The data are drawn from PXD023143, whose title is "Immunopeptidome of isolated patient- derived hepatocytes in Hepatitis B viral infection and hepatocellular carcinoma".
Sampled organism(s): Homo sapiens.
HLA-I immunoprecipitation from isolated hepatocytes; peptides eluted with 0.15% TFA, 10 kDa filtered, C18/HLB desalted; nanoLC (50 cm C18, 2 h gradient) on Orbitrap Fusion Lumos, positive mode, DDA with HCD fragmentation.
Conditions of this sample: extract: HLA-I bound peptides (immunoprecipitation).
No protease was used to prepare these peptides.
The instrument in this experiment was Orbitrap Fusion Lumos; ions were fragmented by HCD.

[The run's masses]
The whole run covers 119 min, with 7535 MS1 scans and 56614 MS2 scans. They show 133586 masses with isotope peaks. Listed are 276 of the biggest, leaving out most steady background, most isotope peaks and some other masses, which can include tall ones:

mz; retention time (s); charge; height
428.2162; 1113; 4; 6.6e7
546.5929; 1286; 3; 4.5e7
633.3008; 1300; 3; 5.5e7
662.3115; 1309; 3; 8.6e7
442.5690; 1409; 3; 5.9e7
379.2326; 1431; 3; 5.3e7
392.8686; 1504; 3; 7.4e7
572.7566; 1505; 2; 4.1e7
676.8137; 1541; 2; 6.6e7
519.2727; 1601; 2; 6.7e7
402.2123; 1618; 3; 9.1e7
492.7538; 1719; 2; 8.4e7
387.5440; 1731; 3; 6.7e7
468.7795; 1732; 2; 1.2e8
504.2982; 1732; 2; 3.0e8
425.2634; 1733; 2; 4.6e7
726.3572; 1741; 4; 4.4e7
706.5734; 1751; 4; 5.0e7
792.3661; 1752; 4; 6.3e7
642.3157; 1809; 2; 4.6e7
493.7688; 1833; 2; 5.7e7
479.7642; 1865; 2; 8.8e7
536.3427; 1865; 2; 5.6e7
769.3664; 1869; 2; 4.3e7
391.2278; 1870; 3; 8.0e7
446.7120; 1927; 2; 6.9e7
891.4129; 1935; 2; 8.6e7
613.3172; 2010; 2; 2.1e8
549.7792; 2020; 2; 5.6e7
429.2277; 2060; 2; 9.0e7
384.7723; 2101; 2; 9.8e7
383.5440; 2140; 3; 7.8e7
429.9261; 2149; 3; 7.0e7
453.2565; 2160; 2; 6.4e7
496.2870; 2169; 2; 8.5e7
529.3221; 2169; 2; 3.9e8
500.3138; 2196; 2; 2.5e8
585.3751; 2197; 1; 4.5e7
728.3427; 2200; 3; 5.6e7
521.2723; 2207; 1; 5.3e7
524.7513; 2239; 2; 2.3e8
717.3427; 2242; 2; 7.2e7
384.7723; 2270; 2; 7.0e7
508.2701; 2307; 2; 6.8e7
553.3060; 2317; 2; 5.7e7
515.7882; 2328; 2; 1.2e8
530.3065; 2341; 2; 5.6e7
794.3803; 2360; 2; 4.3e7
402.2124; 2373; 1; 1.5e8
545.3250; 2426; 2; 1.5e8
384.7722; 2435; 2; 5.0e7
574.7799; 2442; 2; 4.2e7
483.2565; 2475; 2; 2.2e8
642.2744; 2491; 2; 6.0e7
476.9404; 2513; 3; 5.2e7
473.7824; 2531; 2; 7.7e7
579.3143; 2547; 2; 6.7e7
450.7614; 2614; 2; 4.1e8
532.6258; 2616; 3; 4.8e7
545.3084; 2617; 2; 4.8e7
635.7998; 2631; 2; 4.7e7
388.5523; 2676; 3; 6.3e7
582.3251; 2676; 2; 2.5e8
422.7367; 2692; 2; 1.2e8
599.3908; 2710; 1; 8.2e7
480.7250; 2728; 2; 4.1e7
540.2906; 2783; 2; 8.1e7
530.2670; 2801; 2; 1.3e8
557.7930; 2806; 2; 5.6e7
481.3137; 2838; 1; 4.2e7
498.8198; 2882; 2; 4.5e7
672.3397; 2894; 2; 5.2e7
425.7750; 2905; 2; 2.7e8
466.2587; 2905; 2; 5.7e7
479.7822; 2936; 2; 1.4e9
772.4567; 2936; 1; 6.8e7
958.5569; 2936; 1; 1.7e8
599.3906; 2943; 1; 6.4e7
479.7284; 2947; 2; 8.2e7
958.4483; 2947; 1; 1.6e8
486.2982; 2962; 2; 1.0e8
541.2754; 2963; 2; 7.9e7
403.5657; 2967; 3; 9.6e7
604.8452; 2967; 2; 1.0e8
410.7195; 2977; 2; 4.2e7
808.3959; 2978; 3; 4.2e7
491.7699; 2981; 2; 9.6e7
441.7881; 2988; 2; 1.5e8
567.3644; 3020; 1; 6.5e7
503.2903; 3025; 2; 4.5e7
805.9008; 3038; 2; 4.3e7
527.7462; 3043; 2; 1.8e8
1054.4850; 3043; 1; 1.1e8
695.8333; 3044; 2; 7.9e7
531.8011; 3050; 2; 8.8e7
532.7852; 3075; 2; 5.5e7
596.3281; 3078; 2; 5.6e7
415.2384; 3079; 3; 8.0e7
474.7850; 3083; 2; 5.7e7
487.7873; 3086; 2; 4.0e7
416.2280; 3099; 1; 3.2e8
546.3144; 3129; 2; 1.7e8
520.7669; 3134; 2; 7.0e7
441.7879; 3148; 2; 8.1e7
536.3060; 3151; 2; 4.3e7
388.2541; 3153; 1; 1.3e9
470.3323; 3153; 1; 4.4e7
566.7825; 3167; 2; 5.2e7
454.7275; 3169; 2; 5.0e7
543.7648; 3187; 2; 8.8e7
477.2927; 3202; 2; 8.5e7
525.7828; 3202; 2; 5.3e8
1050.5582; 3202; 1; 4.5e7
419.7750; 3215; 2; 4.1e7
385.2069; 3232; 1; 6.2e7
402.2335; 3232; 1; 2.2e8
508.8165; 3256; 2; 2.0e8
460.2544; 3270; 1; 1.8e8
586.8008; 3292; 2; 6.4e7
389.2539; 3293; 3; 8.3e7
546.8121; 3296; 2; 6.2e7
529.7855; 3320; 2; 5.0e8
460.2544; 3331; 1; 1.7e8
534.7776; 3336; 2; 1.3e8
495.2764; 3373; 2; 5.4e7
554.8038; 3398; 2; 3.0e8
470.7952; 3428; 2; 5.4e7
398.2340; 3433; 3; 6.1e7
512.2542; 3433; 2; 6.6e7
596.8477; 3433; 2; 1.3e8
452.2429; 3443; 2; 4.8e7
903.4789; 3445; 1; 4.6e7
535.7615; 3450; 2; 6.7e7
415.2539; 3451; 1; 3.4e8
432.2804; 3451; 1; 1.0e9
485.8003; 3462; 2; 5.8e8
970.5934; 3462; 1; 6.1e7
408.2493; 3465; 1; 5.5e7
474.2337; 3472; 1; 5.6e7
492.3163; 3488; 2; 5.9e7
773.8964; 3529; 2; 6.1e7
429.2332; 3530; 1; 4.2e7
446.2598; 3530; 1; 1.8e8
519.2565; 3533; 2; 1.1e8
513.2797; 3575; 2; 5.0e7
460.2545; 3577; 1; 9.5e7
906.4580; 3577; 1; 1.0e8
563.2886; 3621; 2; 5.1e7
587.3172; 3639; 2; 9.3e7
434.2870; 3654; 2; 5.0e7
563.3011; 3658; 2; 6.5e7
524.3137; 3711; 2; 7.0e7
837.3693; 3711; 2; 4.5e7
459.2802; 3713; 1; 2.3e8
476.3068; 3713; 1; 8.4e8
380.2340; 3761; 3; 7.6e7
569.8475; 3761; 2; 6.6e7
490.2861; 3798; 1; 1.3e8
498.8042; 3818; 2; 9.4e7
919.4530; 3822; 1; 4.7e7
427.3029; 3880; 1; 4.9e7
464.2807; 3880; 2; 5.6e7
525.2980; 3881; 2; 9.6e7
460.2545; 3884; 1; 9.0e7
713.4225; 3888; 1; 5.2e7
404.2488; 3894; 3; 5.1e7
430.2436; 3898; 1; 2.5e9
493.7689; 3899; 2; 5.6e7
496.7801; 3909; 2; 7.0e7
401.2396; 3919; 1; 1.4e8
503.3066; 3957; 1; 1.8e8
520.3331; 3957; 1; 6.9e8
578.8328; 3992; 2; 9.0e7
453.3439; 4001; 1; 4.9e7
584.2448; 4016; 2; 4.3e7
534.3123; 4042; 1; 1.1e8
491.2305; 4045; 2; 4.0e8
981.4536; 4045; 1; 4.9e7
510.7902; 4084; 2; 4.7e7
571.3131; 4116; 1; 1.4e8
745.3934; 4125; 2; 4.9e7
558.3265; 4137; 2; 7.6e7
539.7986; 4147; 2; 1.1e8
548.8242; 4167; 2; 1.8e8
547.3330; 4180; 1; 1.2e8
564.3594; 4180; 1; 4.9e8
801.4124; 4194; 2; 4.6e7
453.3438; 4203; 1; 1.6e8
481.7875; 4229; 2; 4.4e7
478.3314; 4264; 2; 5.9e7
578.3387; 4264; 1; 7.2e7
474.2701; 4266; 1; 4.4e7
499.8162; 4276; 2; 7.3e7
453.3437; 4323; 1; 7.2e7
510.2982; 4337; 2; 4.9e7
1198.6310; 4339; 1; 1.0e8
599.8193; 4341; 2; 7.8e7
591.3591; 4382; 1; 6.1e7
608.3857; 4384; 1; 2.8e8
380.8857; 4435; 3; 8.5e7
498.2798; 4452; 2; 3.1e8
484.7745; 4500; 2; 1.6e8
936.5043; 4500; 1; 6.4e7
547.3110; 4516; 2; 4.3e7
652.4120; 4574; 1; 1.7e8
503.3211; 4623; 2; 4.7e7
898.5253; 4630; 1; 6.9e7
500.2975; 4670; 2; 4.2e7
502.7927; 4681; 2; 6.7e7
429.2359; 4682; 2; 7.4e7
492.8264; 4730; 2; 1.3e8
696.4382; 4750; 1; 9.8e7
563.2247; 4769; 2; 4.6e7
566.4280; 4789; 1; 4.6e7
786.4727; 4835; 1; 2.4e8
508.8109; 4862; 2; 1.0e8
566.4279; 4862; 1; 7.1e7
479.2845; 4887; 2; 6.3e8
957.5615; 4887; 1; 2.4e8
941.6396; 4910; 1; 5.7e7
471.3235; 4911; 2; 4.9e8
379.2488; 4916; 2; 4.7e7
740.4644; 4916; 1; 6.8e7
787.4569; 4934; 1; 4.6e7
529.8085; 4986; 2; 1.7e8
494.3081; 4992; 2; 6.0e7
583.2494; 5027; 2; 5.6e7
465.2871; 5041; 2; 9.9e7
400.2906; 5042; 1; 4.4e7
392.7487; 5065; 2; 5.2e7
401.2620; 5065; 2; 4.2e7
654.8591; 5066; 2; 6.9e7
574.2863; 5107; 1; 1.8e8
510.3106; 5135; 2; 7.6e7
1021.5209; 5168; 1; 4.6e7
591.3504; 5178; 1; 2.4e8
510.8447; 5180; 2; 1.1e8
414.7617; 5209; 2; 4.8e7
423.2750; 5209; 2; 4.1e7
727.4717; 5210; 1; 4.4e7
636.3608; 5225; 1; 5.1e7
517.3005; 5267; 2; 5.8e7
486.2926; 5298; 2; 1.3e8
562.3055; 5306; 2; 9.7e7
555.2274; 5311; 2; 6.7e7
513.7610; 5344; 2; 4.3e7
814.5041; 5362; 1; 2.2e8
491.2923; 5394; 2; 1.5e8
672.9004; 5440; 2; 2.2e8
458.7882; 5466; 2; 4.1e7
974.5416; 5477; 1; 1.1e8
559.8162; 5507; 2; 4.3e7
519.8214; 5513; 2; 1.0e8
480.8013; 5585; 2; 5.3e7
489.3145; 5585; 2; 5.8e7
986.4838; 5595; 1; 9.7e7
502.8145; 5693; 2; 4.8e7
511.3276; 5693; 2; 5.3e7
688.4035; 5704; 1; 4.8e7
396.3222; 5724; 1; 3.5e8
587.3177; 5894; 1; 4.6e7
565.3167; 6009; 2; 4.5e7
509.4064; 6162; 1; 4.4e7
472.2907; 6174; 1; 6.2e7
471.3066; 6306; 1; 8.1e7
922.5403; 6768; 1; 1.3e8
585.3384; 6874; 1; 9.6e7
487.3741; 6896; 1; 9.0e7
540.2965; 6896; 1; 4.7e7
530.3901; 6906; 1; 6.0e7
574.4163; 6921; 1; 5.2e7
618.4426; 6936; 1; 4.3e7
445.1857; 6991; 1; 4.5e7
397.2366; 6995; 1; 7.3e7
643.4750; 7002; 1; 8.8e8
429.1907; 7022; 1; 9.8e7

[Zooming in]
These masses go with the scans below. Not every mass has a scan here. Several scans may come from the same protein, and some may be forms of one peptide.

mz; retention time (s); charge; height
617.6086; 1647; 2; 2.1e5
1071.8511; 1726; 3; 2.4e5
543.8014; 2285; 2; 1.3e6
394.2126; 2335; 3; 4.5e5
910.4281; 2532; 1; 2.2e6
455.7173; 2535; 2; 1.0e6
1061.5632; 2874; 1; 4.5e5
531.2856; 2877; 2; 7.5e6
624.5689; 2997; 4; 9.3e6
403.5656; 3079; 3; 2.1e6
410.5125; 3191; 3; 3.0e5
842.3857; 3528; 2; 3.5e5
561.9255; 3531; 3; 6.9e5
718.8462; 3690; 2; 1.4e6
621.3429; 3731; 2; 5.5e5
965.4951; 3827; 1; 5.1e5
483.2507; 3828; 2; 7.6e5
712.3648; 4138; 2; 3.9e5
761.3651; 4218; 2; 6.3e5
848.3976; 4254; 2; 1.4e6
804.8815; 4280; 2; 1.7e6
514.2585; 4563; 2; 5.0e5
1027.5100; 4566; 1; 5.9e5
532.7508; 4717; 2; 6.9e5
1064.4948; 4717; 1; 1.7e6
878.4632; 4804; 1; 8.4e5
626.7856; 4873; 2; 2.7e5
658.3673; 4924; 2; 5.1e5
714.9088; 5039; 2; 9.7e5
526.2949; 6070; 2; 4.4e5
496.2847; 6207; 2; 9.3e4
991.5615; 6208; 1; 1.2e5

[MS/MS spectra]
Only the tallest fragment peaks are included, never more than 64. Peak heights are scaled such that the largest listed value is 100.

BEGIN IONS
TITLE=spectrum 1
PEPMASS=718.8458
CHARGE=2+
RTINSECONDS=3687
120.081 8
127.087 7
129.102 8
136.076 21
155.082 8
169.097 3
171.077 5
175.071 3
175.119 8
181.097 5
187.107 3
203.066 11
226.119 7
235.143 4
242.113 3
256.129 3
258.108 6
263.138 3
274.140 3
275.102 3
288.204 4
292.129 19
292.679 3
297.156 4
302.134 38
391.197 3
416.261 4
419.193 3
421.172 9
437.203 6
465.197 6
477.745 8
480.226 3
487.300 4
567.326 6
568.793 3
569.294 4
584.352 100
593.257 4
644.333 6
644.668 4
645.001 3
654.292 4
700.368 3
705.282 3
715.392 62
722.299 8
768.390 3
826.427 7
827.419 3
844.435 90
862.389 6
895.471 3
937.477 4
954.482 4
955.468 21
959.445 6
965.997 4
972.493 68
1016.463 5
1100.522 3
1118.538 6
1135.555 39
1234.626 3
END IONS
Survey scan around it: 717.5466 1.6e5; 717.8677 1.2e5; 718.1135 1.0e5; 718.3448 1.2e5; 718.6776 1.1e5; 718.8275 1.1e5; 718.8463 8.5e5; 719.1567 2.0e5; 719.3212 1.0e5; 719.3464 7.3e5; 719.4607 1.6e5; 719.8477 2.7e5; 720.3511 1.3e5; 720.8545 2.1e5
Sequence: SDVYQEMPAQLR (very strong, 99%)
Source protein: 2-oxoisovalerate dehydrogenase subunit alpha, mitochondrial (BCKDHA, P12694)
Peak annotations: 584.352 y5, 844.435 y7, 972.493 y8, 715.392 y6, 1135.555 y9, 302.134 b3, 955.468 y8-NH3, 136.076 imm. Y, 292.129 internal-YQ, 203.066 b2, 421.172 internal-YQE, 477.745 y8-H2O++, 722.299 b6, 175.119 y1, 826.427 y7-H2O, 465.197 b4, 567.326 y5-NH3, 258.108 internal-QE, 1118.538 y9-NH3, 437.203 a4, 297.156 internal-PAQ, 954.482 y8-H2O, 235.143 internal-VY-CO, 288.204 y2, 593.257 b5, 416.261 y3, 487.300 y4, 1234.626 y10, 263.138 internal-VY, 274.140 a3, 169.097 internal-PA, 391.197 internal-VYQ, 175.071 a2

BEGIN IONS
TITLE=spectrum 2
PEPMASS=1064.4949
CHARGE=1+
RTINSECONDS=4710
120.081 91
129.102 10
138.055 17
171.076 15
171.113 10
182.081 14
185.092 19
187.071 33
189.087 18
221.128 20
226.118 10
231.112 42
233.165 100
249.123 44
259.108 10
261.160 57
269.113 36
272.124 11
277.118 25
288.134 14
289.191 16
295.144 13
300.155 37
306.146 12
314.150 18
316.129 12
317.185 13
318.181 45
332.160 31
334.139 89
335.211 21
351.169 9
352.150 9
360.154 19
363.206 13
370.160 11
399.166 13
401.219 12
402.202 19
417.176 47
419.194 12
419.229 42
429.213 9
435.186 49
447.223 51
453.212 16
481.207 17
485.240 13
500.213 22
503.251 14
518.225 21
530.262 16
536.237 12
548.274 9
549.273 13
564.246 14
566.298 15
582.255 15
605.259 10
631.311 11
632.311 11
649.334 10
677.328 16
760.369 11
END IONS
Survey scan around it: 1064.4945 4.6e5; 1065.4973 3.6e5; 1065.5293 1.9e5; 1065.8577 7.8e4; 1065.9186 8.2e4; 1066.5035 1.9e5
Sequence: FIGEFTTSY (strong, 95%); else FIGETFTSY (very weak, 5%)
Source protein: Copine-8 (CPNE8, Q86YQ8) (or a close relative)
Peak annotations (top candidate): 233.165 a2, 120.081 imm. F, 334.139 internal-GEF, 261.160 b2, 447.223 b4, 435.186 internal-GEFT, 318.181 b3, 419.229 a4, 300.155 internal-IGE, 269.113 y2, 677.328 b6-H2O, 182.081 y1, 316.129 internal-GEF-H2O, 370.160 y3, 429.213 b4-H2O, 352.150 y3-H2O

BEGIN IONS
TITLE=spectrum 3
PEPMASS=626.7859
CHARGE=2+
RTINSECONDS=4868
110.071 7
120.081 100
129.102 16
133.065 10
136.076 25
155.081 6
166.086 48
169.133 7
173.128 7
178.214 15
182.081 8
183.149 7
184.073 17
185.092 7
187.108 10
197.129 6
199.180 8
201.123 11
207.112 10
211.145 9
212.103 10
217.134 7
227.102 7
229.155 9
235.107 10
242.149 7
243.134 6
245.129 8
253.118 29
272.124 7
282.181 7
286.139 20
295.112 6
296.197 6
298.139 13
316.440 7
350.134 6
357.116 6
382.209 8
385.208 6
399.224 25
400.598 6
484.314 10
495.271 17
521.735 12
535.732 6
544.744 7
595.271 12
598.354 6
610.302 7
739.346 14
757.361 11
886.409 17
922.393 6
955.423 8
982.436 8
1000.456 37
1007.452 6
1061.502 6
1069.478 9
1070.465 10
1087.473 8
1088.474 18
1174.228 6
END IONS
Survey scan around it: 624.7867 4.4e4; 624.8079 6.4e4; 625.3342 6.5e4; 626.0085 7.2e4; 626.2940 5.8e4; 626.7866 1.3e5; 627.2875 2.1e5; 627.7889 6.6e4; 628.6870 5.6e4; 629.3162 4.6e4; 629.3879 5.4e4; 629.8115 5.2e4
Sequence: FPLHFDENSF (very strong, 99%)
Source protein: ERO1-like protein alpha (ERO1A, Q96HE7)
Peak annotations: 120.081 imm. F, 166.086 y1, 1000.456 b8, 253.118 y2, 1088.474 y9-NH3, 886.409 b7, 495.271 b4, 757.361 b6, 1070.465 b9-NH3, 235.107 y2-H2O, 1069.478 b9-H2O, 211.145 internal-PL, 982.436 b8-H2O, 245.129 b2, 610.302 internal-PLHFD, 110.071 imm. H, 217.134 a2, 183.149 internal-PL-CO, 350.134 y3-NH3, 535.732 b9-NH3++

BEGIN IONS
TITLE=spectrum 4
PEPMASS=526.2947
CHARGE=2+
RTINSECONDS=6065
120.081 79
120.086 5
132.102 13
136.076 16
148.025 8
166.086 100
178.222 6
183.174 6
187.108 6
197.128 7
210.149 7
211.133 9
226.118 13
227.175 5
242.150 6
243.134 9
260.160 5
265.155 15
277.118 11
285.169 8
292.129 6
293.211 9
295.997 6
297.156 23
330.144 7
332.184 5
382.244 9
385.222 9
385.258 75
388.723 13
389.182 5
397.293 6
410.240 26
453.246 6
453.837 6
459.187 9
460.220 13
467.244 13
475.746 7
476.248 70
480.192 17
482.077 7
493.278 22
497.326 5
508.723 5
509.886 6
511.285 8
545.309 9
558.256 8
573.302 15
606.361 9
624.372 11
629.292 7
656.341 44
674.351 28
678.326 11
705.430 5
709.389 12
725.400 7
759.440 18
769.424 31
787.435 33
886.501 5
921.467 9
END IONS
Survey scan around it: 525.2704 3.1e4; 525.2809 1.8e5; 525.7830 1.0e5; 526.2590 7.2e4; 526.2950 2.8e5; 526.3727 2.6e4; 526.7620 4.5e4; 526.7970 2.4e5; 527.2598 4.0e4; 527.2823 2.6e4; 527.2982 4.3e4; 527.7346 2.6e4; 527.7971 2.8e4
Sequence: YPQALTLVF (very strong, 99%)
Source protein: Nischarin (NISCH, Q9Y2I1)
Peak annotations: 166.086 y1, 120.081 imm. F, 656.341 b6-H2O, 787.435 b7, 769.424 b7-H2O, 674.351 b6, 410.240 internal-PQAL, 297.156 internal-PQA, 759.440 a7, 136.076 imm. Y, 573.302 b5, 265.155 y2, 460.220 b4, 624.372 internal-PQALTL, 545.309 a5, 511.285 internal-PQALT, 886.501 b8, 389.182 b3

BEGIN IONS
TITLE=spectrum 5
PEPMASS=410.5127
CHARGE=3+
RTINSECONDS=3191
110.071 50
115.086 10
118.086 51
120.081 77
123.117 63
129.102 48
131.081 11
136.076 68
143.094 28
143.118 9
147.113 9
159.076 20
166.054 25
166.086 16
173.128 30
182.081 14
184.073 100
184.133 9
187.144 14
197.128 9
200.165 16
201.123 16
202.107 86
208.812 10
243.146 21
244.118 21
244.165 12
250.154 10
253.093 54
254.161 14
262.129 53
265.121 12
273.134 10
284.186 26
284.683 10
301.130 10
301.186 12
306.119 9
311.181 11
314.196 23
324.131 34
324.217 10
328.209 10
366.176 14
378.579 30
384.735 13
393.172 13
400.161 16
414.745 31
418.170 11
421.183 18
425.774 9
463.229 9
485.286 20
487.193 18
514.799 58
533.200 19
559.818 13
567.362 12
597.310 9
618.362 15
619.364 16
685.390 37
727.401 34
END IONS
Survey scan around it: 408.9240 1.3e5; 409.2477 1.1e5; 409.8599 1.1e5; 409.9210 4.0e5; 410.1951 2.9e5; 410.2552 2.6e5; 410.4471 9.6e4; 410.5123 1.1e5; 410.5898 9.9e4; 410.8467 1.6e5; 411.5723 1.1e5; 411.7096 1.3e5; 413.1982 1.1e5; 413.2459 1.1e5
Sequence: GEHYPLDHFD (strong, 90%)
Source protein: 2-oxoisovalerate dehydrogenase subunit alpha, mitochondrial (BCKDHA, P12694)
Peak annotations: 120.081 imm. F, 136.076 imm. Y, 110.071 imm. H, 324.131 b3, 159.076 a2, 533.200 y4, 487.193 b4, 400.161 y3-H2O, 366.176 internal-LDH, 418.170 y3, 306.119 b3-H2O, 463.229 internal-PLDH

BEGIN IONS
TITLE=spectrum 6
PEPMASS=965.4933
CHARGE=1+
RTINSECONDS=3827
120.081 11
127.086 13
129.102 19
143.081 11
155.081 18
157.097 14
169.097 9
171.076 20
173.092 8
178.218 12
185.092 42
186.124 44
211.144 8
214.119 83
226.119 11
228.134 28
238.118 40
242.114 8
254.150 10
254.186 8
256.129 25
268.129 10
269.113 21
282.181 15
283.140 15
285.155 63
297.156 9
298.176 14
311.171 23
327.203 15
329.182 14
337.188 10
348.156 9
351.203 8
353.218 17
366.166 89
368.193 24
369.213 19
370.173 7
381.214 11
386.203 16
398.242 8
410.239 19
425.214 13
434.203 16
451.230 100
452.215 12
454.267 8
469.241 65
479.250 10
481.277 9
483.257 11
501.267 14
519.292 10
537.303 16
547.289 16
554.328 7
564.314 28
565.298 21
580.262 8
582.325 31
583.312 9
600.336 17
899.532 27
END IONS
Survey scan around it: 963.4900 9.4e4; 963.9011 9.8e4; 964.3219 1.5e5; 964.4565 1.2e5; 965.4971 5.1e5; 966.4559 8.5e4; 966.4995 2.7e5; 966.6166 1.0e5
Sequence: NVATTLPSY (very strong, 99%)
Source protein: NEDD4 family-interacting protein 1 (NDFIP1, Q9BT67)
Peak annotations: 366.166 y3, 214.119 b2, 469.241 b5-H2O, 285.155 b3, 186.124 a2, 582.325 b6-H2O, 368.193 b4-H2O, 269.113 y2, 600.336 b6, 386.203 b4, 298.176 internal-LPS, 479.250 y4, 348.156 y3-H2O, 583.312 b6-NH3

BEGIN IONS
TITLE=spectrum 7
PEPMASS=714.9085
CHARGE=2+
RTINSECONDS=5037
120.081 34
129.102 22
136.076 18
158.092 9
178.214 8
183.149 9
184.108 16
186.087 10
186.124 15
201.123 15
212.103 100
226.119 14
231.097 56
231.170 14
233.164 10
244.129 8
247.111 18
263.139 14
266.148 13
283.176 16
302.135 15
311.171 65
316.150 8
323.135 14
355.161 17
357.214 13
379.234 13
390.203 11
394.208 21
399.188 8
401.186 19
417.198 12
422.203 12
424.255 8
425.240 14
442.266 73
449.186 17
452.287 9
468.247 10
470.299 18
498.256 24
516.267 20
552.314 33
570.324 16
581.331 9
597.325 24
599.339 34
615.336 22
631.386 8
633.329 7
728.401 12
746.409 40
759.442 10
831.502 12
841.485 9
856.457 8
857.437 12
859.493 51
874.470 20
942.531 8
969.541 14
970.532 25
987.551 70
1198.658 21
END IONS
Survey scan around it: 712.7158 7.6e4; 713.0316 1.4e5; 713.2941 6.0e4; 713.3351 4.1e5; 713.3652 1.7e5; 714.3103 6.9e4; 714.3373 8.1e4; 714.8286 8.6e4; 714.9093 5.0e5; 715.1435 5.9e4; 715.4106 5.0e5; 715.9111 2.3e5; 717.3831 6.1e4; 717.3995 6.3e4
Sequence: IDKLEFIQPNVI (very strong, 99%)
Source protein: 2-oxoisovalerate dehydrogenase subunit alpha, mitochondrial (BCKDHA, P12694)
Peak annotations: 442.266 y4, 987.551 b8, 311.171 internal-PNV, 859.493 b7, 746.409 b6, 120.081 imm. F, 599.339 b5, 970.532 b8-NH3, 1198.658 b10, 470.299 b4, 570.324 y5, 201.123 a2, 425.240 y4-NH3, 969.541 b8-H2O, 231.170 y2, 357.214 b3, 728.401 b6-H2O, 831.502 a7, 390.203 internal-LEF, 841.485 b7-H2O, 581.331 b5-H2O, 452.287 b4-H2O, 424.255 y4-H2O

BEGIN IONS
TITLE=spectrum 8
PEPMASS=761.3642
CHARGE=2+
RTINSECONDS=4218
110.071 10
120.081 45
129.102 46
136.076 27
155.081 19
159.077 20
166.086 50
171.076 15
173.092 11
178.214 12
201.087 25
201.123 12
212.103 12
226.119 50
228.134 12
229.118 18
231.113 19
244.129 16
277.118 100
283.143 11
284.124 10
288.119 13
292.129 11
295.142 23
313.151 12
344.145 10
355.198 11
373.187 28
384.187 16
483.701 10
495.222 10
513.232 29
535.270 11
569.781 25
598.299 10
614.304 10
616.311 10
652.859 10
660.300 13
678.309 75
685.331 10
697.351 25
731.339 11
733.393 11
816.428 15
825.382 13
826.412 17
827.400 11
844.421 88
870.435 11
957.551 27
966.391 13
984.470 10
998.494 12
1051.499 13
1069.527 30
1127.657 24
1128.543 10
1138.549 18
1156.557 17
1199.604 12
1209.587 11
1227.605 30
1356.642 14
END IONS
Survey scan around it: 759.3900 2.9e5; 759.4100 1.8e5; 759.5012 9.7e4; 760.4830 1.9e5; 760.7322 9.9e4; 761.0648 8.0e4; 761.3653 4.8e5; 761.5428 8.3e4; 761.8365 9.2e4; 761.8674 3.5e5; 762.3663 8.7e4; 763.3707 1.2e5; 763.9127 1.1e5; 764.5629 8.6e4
Sequence: LDDKPQFPGASAEF (very strong, 99%)
Source protein: 2-oxoisovalerate dehydrogenase subunit alpha, mitochondrial (BCKDHA, P12694)
Peak annotations: 277.118 y2-H2O, 844.421 b7, 678.309 y7, 166.086 y1, 226.119 internal-PQ, 120.081 imm. F, 1069.527 b10, 1227.605 b12, 513.232 internal-PGASAE, 373.187 internal-PQF, 569.781 b11-H2O++, 201.087 internal-AE, 697.351 b6, 159.077 internal-AS, 155.081 internal-PG, 1138.549 b11-H2O, 229.118 b2, 826.412 b7-H2O, 1156.557 b11, 244.129 internal-DK, 384.187 internal-PGASA, 816.428 a7, 1356.642 b13, 288.119 internal-SAE, 660.300 y7-H2O, 825.382 y8, 1199.604 a12, 201.123 a2, 998.494 b9, 313.151 internal-PGAS, 173.092 internal-AE-CO, 535.270 b10++, 827.400 b7-NH3, 1209.587 b12-H2O, 614.304 b12++, 344.145 b3, 598.299 internal-PQFPGA

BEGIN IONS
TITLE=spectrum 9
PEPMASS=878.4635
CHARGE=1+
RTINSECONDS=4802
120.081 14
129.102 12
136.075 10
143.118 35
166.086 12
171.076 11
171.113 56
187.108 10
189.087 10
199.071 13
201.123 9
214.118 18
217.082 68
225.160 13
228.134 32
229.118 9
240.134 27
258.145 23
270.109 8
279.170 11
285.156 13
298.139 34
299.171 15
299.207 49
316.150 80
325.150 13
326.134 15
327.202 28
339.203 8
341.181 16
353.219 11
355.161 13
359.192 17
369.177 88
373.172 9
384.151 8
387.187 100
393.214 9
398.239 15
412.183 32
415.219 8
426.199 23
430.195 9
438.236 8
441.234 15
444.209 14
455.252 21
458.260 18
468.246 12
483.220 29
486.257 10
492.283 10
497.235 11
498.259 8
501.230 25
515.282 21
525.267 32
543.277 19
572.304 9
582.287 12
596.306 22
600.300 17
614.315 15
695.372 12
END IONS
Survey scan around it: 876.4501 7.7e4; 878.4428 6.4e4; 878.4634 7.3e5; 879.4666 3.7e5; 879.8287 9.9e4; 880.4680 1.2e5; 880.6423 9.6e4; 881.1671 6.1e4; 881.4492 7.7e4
Sequence: AVSEVGGLF (very strong, 99%)
Source protein: Protein RCC2 (RCC2, Q9P258)
Peak annotations: 387.187 b4, 369.177 b4-H2O, 316.150 internal-VSE, 171.113 b2, 143.118 a2, 298.139 internal-VSE-H2O, 525.267 b6-H2O, 228.134 internal-GGL, 327.202 internal-VGGL, 258.145 b3, 515.282 a6, 543.277 b6, 214.118 internal-VGG, 458.260 a5, 600.300 b7, 359.192 a4, 120.081 imm. F, 582.287 b7-H2O, 166.086 y1, 695.372 b8-H2O, 468.246 b5-H2O, 279.170 y2, 486.257 b5, 492.283 y5, 373.172 internal-SEVG, 393.214 y4, 572.304 a7, 415.219 internal-VSEV

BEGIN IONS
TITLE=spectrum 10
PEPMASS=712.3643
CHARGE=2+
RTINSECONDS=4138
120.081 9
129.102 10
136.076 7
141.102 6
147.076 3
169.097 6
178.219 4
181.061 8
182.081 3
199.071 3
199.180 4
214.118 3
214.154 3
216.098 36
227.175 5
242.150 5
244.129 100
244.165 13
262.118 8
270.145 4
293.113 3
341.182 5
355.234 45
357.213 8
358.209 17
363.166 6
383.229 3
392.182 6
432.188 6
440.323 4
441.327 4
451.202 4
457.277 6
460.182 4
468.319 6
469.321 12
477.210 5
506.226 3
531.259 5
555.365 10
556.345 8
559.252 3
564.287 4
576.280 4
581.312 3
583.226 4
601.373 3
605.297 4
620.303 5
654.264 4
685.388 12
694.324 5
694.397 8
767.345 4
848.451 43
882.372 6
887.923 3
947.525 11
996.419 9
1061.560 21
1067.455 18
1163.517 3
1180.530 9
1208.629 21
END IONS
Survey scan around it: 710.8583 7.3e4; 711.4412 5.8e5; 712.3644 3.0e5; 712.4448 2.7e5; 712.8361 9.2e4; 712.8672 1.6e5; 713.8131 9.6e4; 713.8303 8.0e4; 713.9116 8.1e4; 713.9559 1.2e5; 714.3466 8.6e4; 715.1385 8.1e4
Sequence: SQFNVYEVVNPK (very strong, 99%)
Source protein: Copine-8 (CPNE8, Q86YQ8)
Peak annotations: 848.451 y7, 216.098 b2, 1208.629 y10, 1061.560 y9, 358.209 y3, 244.165 y2, 685.388 y6, 947.525 y8, 129.102 y1-H2O, 120.081 imm. F, 556.345 y5, 136.076 imm. Y, 457.277 y4, 363.166 b3, 392.182 internal-VYE, 477.210 b4, 341.182 y3-NH3, 576.280 b5, 460.182 b4-NH3, 199.071 b2-NH3, 506.226 internal-NVYE, 559.252 b5-NH3

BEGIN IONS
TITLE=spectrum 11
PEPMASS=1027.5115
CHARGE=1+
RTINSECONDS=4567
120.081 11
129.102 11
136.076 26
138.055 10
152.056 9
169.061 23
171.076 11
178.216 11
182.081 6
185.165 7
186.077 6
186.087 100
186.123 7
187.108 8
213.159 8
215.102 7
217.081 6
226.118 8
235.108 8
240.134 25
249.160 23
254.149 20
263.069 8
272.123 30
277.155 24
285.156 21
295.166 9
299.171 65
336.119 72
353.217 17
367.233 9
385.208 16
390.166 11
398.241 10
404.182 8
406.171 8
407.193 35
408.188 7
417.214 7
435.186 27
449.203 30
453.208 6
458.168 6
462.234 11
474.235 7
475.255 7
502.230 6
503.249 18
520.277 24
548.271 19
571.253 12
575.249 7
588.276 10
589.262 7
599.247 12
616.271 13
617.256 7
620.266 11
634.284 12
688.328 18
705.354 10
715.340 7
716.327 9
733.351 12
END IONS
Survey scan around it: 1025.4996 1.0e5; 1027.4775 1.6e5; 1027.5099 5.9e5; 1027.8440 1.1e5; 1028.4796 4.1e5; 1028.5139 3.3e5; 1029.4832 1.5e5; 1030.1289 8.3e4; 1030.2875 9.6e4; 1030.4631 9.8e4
Sequence: GQIYGDVLY (very strong, 99%)
Source protein: 3-beta-hydroxysteroid-Delta(8),Delta(7)-isomerase (EBP, Q15125)
Peak annotations: 186.087 b2, 336.119 internal-YGD, 299.171 b3, 272.123 internal-GDV, 449.203 internal-IYGD, 435.186 internal-YGDV, 136.076 imm. Y, 277.155 y2-H2O, 548.271 y5-H2O, 385.208 internal-GDVL, 616.271 b6-H2O, 733.351 b7, 634.284 b6, 462.234 b4, 705.354 a7, 295.166 y2, 716.327 b7-NH3, 715.340 b7-H2O, 617.256 b6-NH3, 502.230 b5-NH3, 182.081 y1

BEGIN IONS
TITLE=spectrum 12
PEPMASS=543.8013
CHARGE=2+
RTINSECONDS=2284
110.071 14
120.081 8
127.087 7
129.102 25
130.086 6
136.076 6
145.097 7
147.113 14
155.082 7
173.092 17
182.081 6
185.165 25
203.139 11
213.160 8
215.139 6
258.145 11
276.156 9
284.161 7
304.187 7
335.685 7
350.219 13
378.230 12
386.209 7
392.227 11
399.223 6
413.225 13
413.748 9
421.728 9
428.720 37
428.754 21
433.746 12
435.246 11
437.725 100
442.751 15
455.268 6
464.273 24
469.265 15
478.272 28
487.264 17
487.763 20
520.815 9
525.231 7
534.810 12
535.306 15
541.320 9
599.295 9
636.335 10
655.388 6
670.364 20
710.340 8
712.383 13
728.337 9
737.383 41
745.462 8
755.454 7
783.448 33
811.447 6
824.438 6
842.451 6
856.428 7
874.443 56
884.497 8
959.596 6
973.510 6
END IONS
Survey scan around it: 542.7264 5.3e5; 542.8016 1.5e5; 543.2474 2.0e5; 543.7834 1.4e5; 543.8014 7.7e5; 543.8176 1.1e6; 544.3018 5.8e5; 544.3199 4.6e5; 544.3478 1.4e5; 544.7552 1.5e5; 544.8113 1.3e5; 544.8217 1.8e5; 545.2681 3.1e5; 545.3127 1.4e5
Sequence: LVHQVFSEK (very strong, 99%)
Source protein: FERM and PDZ domain-containing protein 2 (FRMPD2, Q68DX3)
Peak annotations: 437.725 y7++, 874.443 y7, 737.383 y6, 428.720 y7-H2O++, 129.102 y1-H2O, 185.165 a2, 487.763 y8++ iso1, 487.264 y8++, 147.113 y1, 110.071 imm. H, 350.219 b3, 258.145 y2-H2O, 276.156 y2, 213.160 b2, 120.081 imm. F, 856.428 y7-H2O, 811.447 b7, 973.510 y8, 130.086 y1-NH3
Apparently also in the isolation window: RQQKEITAL (2+, m/z 543.82): 203.139 y2, 304.187 y3, 413.225 b3, 541.320 b4, 670.364 b5, 783.448 b6, 884.497 b7

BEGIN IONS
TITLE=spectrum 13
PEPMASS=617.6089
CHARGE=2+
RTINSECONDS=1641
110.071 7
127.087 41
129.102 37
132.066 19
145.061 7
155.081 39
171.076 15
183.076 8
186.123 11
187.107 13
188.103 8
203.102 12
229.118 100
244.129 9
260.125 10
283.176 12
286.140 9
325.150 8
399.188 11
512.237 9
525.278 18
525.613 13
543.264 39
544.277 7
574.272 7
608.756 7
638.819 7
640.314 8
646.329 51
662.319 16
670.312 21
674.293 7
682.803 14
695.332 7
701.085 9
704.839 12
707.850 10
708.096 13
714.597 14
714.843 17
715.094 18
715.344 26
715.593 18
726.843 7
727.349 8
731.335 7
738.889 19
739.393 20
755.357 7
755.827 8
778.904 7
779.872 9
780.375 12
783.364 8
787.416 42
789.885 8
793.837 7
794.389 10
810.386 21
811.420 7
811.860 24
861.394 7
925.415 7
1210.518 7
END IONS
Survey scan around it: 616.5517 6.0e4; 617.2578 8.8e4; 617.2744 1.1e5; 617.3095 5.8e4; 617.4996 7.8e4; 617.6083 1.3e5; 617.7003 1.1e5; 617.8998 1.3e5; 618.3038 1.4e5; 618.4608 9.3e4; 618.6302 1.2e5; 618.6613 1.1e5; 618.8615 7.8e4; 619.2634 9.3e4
Sequence: no peptide assigned

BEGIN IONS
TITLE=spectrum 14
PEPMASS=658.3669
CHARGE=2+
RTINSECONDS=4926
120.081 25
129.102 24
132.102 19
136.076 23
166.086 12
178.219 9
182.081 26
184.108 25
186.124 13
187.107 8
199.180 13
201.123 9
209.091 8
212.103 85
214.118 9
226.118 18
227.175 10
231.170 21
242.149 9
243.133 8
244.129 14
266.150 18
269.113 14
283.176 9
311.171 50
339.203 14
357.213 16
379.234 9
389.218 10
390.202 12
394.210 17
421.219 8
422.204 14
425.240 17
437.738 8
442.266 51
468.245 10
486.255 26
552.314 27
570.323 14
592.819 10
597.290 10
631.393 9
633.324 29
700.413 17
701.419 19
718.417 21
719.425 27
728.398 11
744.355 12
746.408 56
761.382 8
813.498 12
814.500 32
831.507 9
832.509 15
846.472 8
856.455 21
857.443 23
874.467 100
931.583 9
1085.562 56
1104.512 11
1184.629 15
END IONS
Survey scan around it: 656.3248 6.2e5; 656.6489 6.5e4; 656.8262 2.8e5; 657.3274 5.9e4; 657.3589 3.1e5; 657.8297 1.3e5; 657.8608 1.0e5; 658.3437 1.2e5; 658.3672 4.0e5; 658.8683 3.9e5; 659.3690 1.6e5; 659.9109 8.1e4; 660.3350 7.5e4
Compared with scan 7, this peptide measures about 113.08 Da lighter. Shared peaks include scan 7's y2, y4 and y5. Shifted by that mass: scan 7's b3 to 244.129 (b2 here), b4 to 357.213 (b3 here), b5 to 486.255 (b4 here), b6 to 633.324 (b5 here), b7 to 746.408 (b6 here).
Sequence: DKLEFIQPNVI (very strong, 99%)
Source protein: 2-oxoisovalerate dehydrogenase subunit alpha, mitochondrial (BCKDHA, P12694)
Peak annotations: 874.467 b7, 212.103 internal-PN, 746.408 b6, 1085.562 b9, 442.266 y4, 311.171 internal-PNV, 633.324 b5, 486.255 b4, 120.081 imm. F, 184.108 internal-PN-CO, 857.443 b7-NH3, 718.417 a6, 856.455 b7-H2O, 231.170 y2, 132.102 y1, 226.118 b2-H2O, 425.240 y4-NH3, 357.213 b3, 1184.629 b10, 339.203 b3-H2O, 244.129 b2, 570.323 y5, 186.124 internal-NV-CO, 390.202 internal-LEF, 728.398 b6-H2O, 468.245 b4-H2O, 389.218 internal-FIQ, 592.819 b10++, 242.149 internal-IQ, 214.118 internal-NV, 846.472 a7, 437.738 b7++, 243.133 internal-LE

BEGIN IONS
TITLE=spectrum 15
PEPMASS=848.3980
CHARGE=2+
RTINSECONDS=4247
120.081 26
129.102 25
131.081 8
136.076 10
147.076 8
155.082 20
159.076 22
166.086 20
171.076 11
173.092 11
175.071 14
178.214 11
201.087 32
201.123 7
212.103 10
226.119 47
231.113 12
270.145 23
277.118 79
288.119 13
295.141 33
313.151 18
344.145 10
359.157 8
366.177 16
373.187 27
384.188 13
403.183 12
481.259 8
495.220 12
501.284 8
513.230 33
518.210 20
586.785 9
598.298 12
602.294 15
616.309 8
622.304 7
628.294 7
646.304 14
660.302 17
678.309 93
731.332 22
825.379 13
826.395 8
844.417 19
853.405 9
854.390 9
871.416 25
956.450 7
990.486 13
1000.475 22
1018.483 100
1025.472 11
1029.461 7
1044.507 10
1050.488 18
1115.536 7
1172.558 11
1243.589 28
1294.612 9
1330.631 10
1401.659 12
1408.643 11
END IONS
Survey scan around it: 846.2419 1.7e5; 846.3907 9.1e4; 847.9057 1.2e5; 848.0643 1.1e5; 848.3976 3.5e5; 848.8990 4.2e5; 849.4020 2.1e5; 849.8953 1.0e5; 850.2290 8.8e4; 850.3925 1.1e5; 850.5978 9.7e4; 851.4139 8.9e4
Compared with scan 8, this peptide measures about 174.07 Da heavier. The peaks in common include scan 8's y1, y7 and y8. Moved by the same mass: that scan's b2 to 403.183 (b4 here), b3 to 518.210 (b5 here), b6 to 871.416 (b8 here), b7 to 1018.483 (b9 here), b9 to 1172.558 (b11 here).
Sequence: SSLDDKPQFPGASAEF (very strong, 99%)
Source protein: 2-oxoisovalerate dehydrogenase subunit alpha, mitochondrial (BCKDHA, P12694)
Peak annotations: 1018.483 b9, 678.309 y7, 277.118 y2-H2O, 226.119 internal-PQ, 513.230 internal-PGASAE, 201.087 internal-AE, 1243.589 b12, 373.187 internal-PQF, 120.081 imm. F, 871.416 b8, 270.145 b3-H2O, 159.076 internal-AS, 1000.475 b9-H2O, 518.210 b5, 166.086 y1, 155.082 internal-PG, 1050.488 y10, 313.151 internal-PGAS, 660.302 y7-H2O, 175.071 b2, 646.304 b6, 990.486 a9, 384.188 internal-PGASA, 288.119 internal-SAE, 825.379 y8, 598.298 internal-PQFPGA, 403.183 b4, 1401.659 b14, 1172.558 b11, 1408.643 y13, 173.092 internal-AE-CO, 1330.631 b13, 344.145 internal-LDD, 586.785 b11++, 854.390 b8-NH3, 853.405 b8-H2O, 147.076 a2, 359.157 internal-DDK, 131.081 internal-AS-CO, 501.284 internal-KPQF, 628.294 b6-H2O, 1115.536 b10, 201.123 internal-SL, 622.304 b12++

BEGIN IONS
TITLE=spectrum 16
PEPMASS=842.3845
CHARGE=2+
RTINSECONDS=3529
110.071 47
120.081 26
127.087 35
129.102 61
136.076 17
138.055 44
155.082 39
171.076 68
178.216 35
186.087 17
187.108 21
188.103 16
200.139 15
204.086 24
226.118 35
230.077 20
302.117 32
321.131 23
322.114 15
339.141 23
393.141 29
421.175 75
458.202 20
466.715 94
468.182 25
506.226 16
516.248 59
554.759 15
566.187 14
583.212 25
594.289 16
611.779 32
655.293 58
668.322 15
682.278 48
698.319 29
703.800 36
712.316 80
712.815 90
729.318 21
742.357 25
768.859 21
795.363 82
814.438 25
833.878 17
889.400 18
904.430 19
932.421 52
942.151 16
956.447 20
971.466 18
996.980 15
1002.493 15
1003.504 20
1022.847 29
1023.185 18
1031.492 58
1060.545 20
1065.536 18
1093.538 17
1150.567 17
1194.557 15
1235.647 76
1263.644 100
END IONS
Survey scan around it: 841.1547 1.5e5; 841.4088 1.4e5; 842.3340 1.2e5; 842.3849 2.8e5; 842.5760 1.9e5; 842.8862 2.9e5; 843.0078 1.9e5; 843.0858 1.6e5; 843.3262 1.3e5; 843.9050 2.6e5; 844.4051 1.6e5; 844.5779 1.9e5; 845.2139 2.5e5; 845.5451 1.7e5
Sequence: SNHEDVIHVYDNIE (very strong, 99%)
Source protein: Translational activator of cytochrome c oxidase 1 (TACO1, Q9BSH4)
Peak annotations: 466.715 b8++, 712.815 b12++ iso1, 795.363 b7, 712.316 b12++, 516.248 b9++, 655.293 b11++, 1031.492 b9, 932.421 b8, 682.278 b6, 110.071 imm. H, 703.800 b12-NH3++, 393.141 internal-YDN, 468.182 b4, 583.212 b5, 339.141 b3, 321.131 b3-H2O, 768.859 b13++, 458.202 b8-NH3++, 230.077 internal-DN, 904.430 a8, 889.400 y7, 136.076 imm. Y, 833.878 precursor-NH3++, 506.226 internal-YDNI, 1002.493 y8, 322.114 b3-NH3, 1194.557 b10, 566.187 b5-NH3

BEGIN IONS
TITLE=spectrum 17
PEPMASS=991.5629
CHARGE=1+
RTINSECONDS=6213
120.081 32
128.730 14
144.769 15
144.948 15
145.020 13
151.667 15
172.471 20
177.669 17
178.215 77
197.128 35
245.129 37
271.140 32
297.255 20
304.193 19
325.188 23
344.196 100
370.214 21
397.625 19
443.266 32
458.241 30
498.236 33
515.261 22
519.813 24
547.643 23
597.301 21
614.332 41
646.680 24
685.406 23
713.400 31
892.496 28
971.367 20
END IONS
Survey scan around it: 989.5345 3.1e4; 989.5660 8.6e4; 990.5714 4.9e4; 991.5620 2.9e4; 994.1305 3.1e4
Sequence: VPFVNGVLF (very strong, 99%)
Source protein: Early estrogen-induced gene 1 protein (EEIG1, Q5T9C2) (or a close relative)
Peak annotations: 344.196 b3, 614.332 b6, 197.128 b2, 443.266 b4, 120.081 imm. F, 271.140 internal-VNG, 713.400 b7, 458.241 internal-PFVN, 892.496 y8, 685.406 a7, 515.261 internal-PFVNG, 597.301 b6-NH3

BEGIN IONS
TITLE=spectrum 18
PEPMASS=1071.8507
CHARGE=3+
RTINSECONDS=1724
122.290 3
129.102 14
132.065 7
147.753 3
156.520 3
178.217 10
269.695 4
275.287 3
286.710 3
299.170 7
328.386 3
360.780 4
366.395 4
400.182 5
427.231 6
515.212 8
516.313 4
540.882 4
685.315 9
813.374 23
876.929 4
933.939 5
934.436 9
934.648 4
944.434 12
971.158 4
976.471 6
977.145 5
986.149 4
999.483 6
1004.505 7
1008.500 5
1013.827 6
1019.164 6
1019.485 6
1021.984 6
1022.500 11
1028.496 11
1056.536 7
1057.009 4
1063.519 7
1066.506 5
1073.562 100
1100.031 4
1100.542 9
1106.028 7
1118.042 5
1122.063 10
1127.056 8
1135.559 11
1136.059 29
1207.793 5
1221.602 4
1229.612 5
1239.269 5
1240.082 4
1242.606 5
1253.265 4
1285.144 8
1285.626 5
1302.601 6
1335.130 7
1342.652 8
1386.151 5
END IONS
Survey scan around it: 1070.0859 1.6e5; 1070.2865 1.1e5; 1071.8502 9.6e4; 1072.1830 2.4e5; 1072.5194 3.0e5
Sequence: unidentified

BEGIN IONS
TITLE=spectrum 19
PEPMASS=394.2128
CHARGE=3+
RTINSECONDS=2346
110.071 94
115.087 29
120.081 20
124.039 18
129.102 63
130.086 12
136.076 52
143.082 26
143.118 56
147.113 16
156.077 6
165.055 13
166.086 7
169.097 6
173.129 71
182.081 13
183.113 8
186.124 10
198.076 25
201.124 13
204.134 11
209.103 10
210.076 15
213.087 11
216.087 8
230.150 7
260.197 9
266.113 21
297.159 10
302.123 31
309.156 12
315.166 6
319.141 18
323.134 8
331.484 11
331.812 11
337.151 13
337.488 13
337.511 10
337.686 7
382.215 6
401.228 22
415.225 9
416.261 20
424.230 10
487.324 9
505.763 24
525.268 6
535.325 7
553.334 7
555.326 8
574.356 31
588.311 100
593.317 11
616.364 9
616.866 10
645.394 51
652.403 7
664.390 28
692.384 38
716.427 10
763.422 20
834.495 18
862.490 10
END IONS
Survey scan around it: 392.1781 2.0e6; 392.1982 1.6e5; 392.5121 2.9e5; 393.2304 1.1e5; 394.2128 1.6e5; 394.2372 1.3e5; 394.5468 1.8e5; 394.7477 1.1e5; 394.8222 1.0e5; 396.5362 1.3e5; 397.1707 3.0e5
Sequence: GIHRELGVHY (very strong, 99%)
Source protein: Arf-GAP with SH3 domain, ANK repeat and PH domain-containing protein 2 (ASAP2, O43150)
Peak annotations: 588.311 y5, 110.071 imm. H, 143.118 a2, 136.076 imm. Y, 505.763 y8++, 763.422 b7, 319.141 y2, 834.495 a8, 182.081 y1, 593.317 b5, 862.490 b8, 337.511 y8+++, 297.159 b5++, 382.215 b7++

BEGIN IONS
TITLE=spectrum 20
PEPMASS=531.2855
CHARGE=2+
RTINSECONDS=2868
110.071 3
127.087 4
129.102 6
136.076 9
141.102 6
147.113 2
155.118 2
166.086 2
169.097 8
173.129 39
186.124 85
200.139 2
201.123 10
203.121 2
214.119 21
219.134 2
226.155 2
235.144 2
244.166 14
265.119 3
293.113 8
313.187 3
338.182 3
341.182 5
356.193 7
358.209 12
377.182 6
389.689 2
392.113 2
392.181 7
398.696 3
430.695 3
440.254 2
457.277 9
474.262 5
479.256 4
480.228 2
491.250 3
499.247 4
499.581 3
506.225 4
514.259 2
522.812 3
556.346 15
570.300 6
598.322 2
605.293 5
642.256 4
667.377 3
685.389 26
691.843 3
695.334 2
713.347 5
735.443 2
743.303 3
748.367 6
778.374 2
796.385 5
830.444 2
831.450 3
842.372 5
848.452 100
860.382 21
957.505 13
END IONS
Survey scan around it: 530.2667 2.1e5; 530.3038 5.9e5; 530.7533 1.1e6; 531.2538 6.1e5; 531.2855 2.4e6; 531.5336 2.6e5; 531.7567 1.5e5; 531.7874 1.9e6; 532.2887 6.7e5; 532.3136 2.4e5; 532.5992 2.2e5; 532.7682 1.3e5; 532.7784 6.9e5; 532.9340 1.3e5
Compared with scan 10, this peptide measures about 362.16 Da lighter. The peaks in common include scan 10's y2, y3, y4, y5, y6 and y7. Moved by the same mass: that scan's b5 to 214.119 (b2 here).
Sequence: NVYEVVNPK (very strong, 99%)
Source protein: Copine-8 (CPNE8, Q86YQ8)
Peak annotations: 848.452 y7, 186.124 a2, 685.389 y6, 214.119 b2, 556.346 y5, 244.166 y2, 358.209 y3, 457.277 y4, 136.076 imm. Y, 293.113 internal-YE, 392.181 internal-VYE, 129.102 y1-H2O, 377.182 b3, 474.262 y8++, 605.293 b5, 341.182 y3-NH3, 506.225 b4, 667.377 y6-H2O, 491.250 internal-VYEV, 265.119 internal-YE-CO, 313.187 internal-VVN, 226.155 y2-H2O, 147.113 y1, 830.444 y7-H2O, 440.254 y4-NH3

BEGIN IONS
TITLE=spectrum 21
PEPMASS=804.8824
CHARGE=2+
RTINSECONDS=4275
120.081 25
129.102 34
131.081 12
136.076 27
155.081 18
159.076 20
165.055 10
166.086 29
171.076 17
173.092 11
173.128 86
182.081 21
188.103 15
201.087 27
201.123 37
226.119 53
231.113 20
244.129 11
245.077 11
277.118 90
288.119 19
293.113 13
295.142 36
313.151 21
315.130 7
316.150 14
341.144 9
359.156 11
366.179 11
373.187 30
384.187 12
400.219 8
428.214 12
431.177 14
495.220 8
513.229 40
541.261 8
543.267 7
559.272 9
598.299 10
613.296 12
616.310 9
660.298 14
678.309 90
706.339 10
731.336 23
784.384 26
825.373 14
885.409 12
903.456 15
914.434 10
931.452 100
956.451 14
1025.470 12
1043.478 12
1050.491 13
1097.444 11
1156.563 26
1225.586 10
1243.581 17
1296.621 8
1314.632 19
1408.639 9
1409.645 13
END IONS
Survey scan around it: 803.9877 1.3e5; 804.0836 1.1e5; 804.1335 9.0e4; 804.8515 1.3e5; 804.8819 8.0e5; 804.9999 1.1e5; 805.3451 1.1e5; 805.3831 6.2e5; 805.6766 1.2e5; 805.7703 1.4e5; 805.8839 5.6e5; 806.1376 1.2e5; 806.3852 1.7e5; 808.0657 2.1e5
Compared with scan 15, this peptide measures about 87.03 Da lighter. Shared peaks include scan 15's y1, y7, y8, y10 and y13. Moved by the same mass: scan 15's b4 to 316.150 (b3 here), b5 to 431.177 (b4 here), b6 to 559.272 (b5 here), b8 to 784.384 (b7 here), b9 to 931.452 (b8 here).
Sequence: SLDDKPQFPGASAEF (very strong, 99%)
Source protein: 2-oxoisovalerate dehydrogenase subunit alpha, mitochondrial (BCKDHA, P12694)
Peak annotations: 931.452 b8, 678.309 y7, 277.118 y2-H2O, 173.128 a2, 226.119 internal-PQ, 513.229 internal-PGASAE, 201.123 b2, 373.187 internal-PQF, 166.086 y1, 201.087 internal-AE, 1156.563 b11, 784.384 b7, 120.081 imm. F, 313.151 internal-PGAS, 159.076 internal-AS, 1314.632 b13, 288.119 internal-SAE, 155.081 internal-PG, 903.456 a8, 825.373 y8, 316.150 b3, 660.298 y7-H2O, 431.177 b4, 1409.645 y13 iso1, 1050.491 y10, 131.081 internal-AS-CO, 613.296 b12-H2O++, 384.187 internal-PGASA, 173.092 internal-AE-CO, 244.129 internal-DK, 359.156 internal-DDK, 598.299 internal-PQFPGA, 1225.586 b12-H2O, 1408.639 y13, 559.272 b5, 1296.621 b13-H2O, 541.261 b5-H2O, 543.267 b10++

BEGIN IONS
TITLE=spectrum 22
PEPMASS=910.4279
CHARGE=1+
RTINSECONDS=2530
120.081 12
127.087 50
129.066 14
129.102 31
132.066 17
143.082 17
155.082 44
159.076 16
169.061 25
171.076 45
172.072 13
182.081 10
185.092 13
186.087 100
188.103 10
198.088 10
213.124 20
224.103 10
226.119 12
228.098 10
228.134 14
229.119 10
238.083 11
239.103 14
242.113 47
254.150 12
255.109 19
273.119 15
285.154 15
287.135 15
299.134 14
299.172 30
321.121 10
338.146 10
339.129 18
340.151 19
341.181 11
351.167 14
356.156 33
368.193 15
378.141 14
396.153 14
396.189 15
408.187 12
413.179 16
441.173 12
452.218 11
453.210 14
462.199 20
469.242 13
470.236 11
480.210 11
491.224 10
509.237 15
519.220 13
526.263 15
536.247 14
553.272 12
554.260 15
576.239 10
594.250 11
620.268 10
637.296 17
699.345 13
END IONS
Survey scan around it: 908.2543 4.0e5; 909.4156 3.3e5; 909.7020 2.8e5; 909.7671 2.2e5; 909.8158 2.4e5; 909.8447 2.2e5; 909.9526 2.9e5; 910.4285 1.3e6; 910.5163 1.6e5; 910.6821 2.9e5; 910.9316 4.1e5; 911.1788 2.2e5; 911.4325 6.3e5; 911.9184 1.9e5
Sequence: GQINGTTGY (very strong, 99%)
Source protein: 5-taurinomethyluridine-[tRNA] synthase subunit MTO1, mitochondrial (MTO1, Q9Y2Z2)
Peak annotations: 186.087 b2, 299.172 b3, 340.151 y3, 255.109 internal-NGT-H2O, 396.189 b4-NH3, 273.119 internal-NGT, 554.260 b6-NH3, 285.154 internal-ING, 239.103 y2, 453.210 b5-NH3, 553.272 b6-H2O, 480.210 y5-H2O, 470.236 b5, 594.250 y6-H2O, 182.081 y1

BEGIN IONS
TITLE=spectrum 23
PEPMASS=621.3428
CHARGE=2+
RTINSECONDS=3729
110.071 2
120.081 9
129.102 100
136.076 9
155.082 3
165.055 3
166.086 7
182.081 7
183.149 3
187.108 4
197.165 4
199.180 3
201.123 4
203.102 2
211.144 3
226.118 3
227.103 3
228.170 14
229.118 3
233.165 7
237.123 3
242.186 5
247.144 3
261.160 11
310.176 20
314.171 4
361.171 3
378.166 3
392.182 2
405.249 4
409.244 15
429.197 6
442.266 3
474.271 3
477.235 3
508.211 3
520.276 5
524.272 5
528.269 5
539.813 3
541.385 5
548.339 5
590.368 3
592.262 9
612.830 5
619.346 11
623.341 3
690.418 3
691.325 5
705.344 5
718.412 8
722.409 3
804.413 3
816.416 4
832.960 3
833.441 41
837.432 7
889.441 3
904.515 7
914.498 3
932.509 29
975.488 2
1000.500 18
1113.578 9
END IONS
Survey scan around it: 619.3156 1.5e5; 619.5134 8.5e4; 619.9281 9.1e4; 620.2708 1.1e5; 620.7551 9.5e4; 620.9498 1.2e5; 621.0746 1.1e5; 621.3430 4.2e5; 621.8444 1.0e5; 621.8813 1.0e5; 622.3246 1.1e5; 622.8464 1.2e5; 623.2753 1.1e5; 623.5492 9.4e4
Sequence: KLYDVVDVKY (very strong, 99%)
Source protein: Ganglioside-induced differentiation-associated protein 2 (GDAP2, Q9NXN4)
Peak annotations: 833.441 b7, 932.509 b8, 310.176 y2, 1000.500 y8, 409.244 y3, 228.170 internal-VK, 619.346 b5, 136.076 imm. Y, 1113.578 y9, 718.412 b6, 837.432 y7, 182.081 y1, 904.515 a8, 429.197 internal-DVVD, 524.272 y4, 612.830 precursor-NH3++, 242.186 b2, 520.276 b4, 405.249 b3, 816.416 b7-NH3, 314.171 internal-DVV, 378.166 internal-YDV, 477.235 internal-YDVV, 690.418 a6, 623.341 y5, 722.409 y6, 442.266 internal-VDVK, 914.498 b8-H2O, 392.182 internal-LYD

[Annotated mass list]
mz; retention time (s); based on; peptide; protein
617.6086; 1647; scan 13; unlabelled; -
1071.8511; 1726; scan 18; unlabelled; -
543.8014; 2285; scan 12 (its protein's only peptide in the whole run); LVHQVFSEK; FRMPD2 (rests on one peptide)
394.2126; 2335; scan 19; GIHRELGVHY; ASAP2
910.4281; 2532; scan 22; GQINGTTGY; MTO1
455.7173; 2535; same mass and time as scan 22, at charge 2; GQINGTTGY; MTO1
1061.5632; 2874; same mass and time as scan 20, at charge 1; NVYEVVNPK; CPNE8
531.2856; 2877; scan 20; NVYEVVNPK; CPNE8
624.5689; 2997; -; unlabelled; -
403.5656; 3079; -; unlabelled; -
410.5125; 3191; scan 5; GEHYPLDHFD; BCKDHA
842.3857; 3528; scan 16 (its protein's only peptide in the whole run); SNHEDVIHVYDNIE; TACO1 (rests on one peptide)
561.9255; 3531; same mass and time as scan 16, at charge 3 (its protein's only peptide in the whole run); SNHEDVIHVYDNIE; TACO1 (rests on one peptide)
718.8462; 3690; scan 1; SDVYQEMPAQLR; BCKDHA
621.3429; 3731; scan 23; KLYDVVDVKY; GDAP2
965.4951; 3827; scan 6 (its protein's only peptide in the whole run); NVATTLPSY; NDFIP1 (rests on one peptide)
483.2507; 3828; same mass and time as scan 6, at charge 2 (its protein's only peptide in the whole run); NVATTLPSY; NDFIP1 (rests on one peptide)
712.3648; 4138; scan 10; SQFNVYEVVNPK; CPNE8
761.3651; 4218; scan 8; LDDKPQFPGASAEF; BCKDHA
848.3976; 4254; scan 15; SSLDDKPQFPGASAEF; BCKDHA
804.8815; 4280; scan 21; SLDDKPQFPGASAEF; BCKDHA
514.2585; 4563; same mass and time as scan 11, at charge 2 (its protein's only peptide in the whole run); GQIYGDVLY; EBP (rests on one peptide)
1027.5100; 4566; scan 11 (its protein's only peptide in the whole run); GQIYGDVLY; EBP (rests on one peptide)
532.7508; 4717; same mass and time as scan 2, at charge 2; FIGEFTTSY; CPNE8 (or a close relative)
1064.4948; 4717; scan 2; FIGEFTTSY; CPNE8 (or a close relative)
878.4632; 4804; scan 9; AVSEVGGLF; RCC2
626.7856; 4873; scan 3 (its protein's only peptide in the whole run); FPLHFDENSF; ERO1A (rests on one peptide)
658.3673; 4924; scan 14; DKLEFIQPNVI; BCKDHA
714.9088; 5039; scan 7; IDKLEFIQPNVI; BCKDHA
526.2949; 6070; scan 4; YPQALTLVF; NISCH
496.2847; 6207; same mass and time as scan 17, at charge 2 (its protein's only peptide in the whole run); VPFVNGVLF; EEIG1 (or a close relative) (rests on one peptide)
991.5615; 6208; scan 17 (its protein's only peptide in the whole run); VPFVNGVLF; EEIG1 (or a close relative) (rests on one peptide)

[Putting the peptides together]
- Scans 1, 5, 7, 8, 14, 15 and 21: 7 peptides of 2-oxoisovalerate dehydrogenase subunit alpha, mitochondrial (BCKDHA, P12694). These scans cover residues 46-73, 410-421 and 435-444 of its 445 residues.
- Scans 2, 10 and 20: 3 peptides of Copine-8 (CPNE8, Q86YQ8). These scans cover residues 244-252 and 260-271 of its 564 residues. 1 of the peptides could also come from a close relative.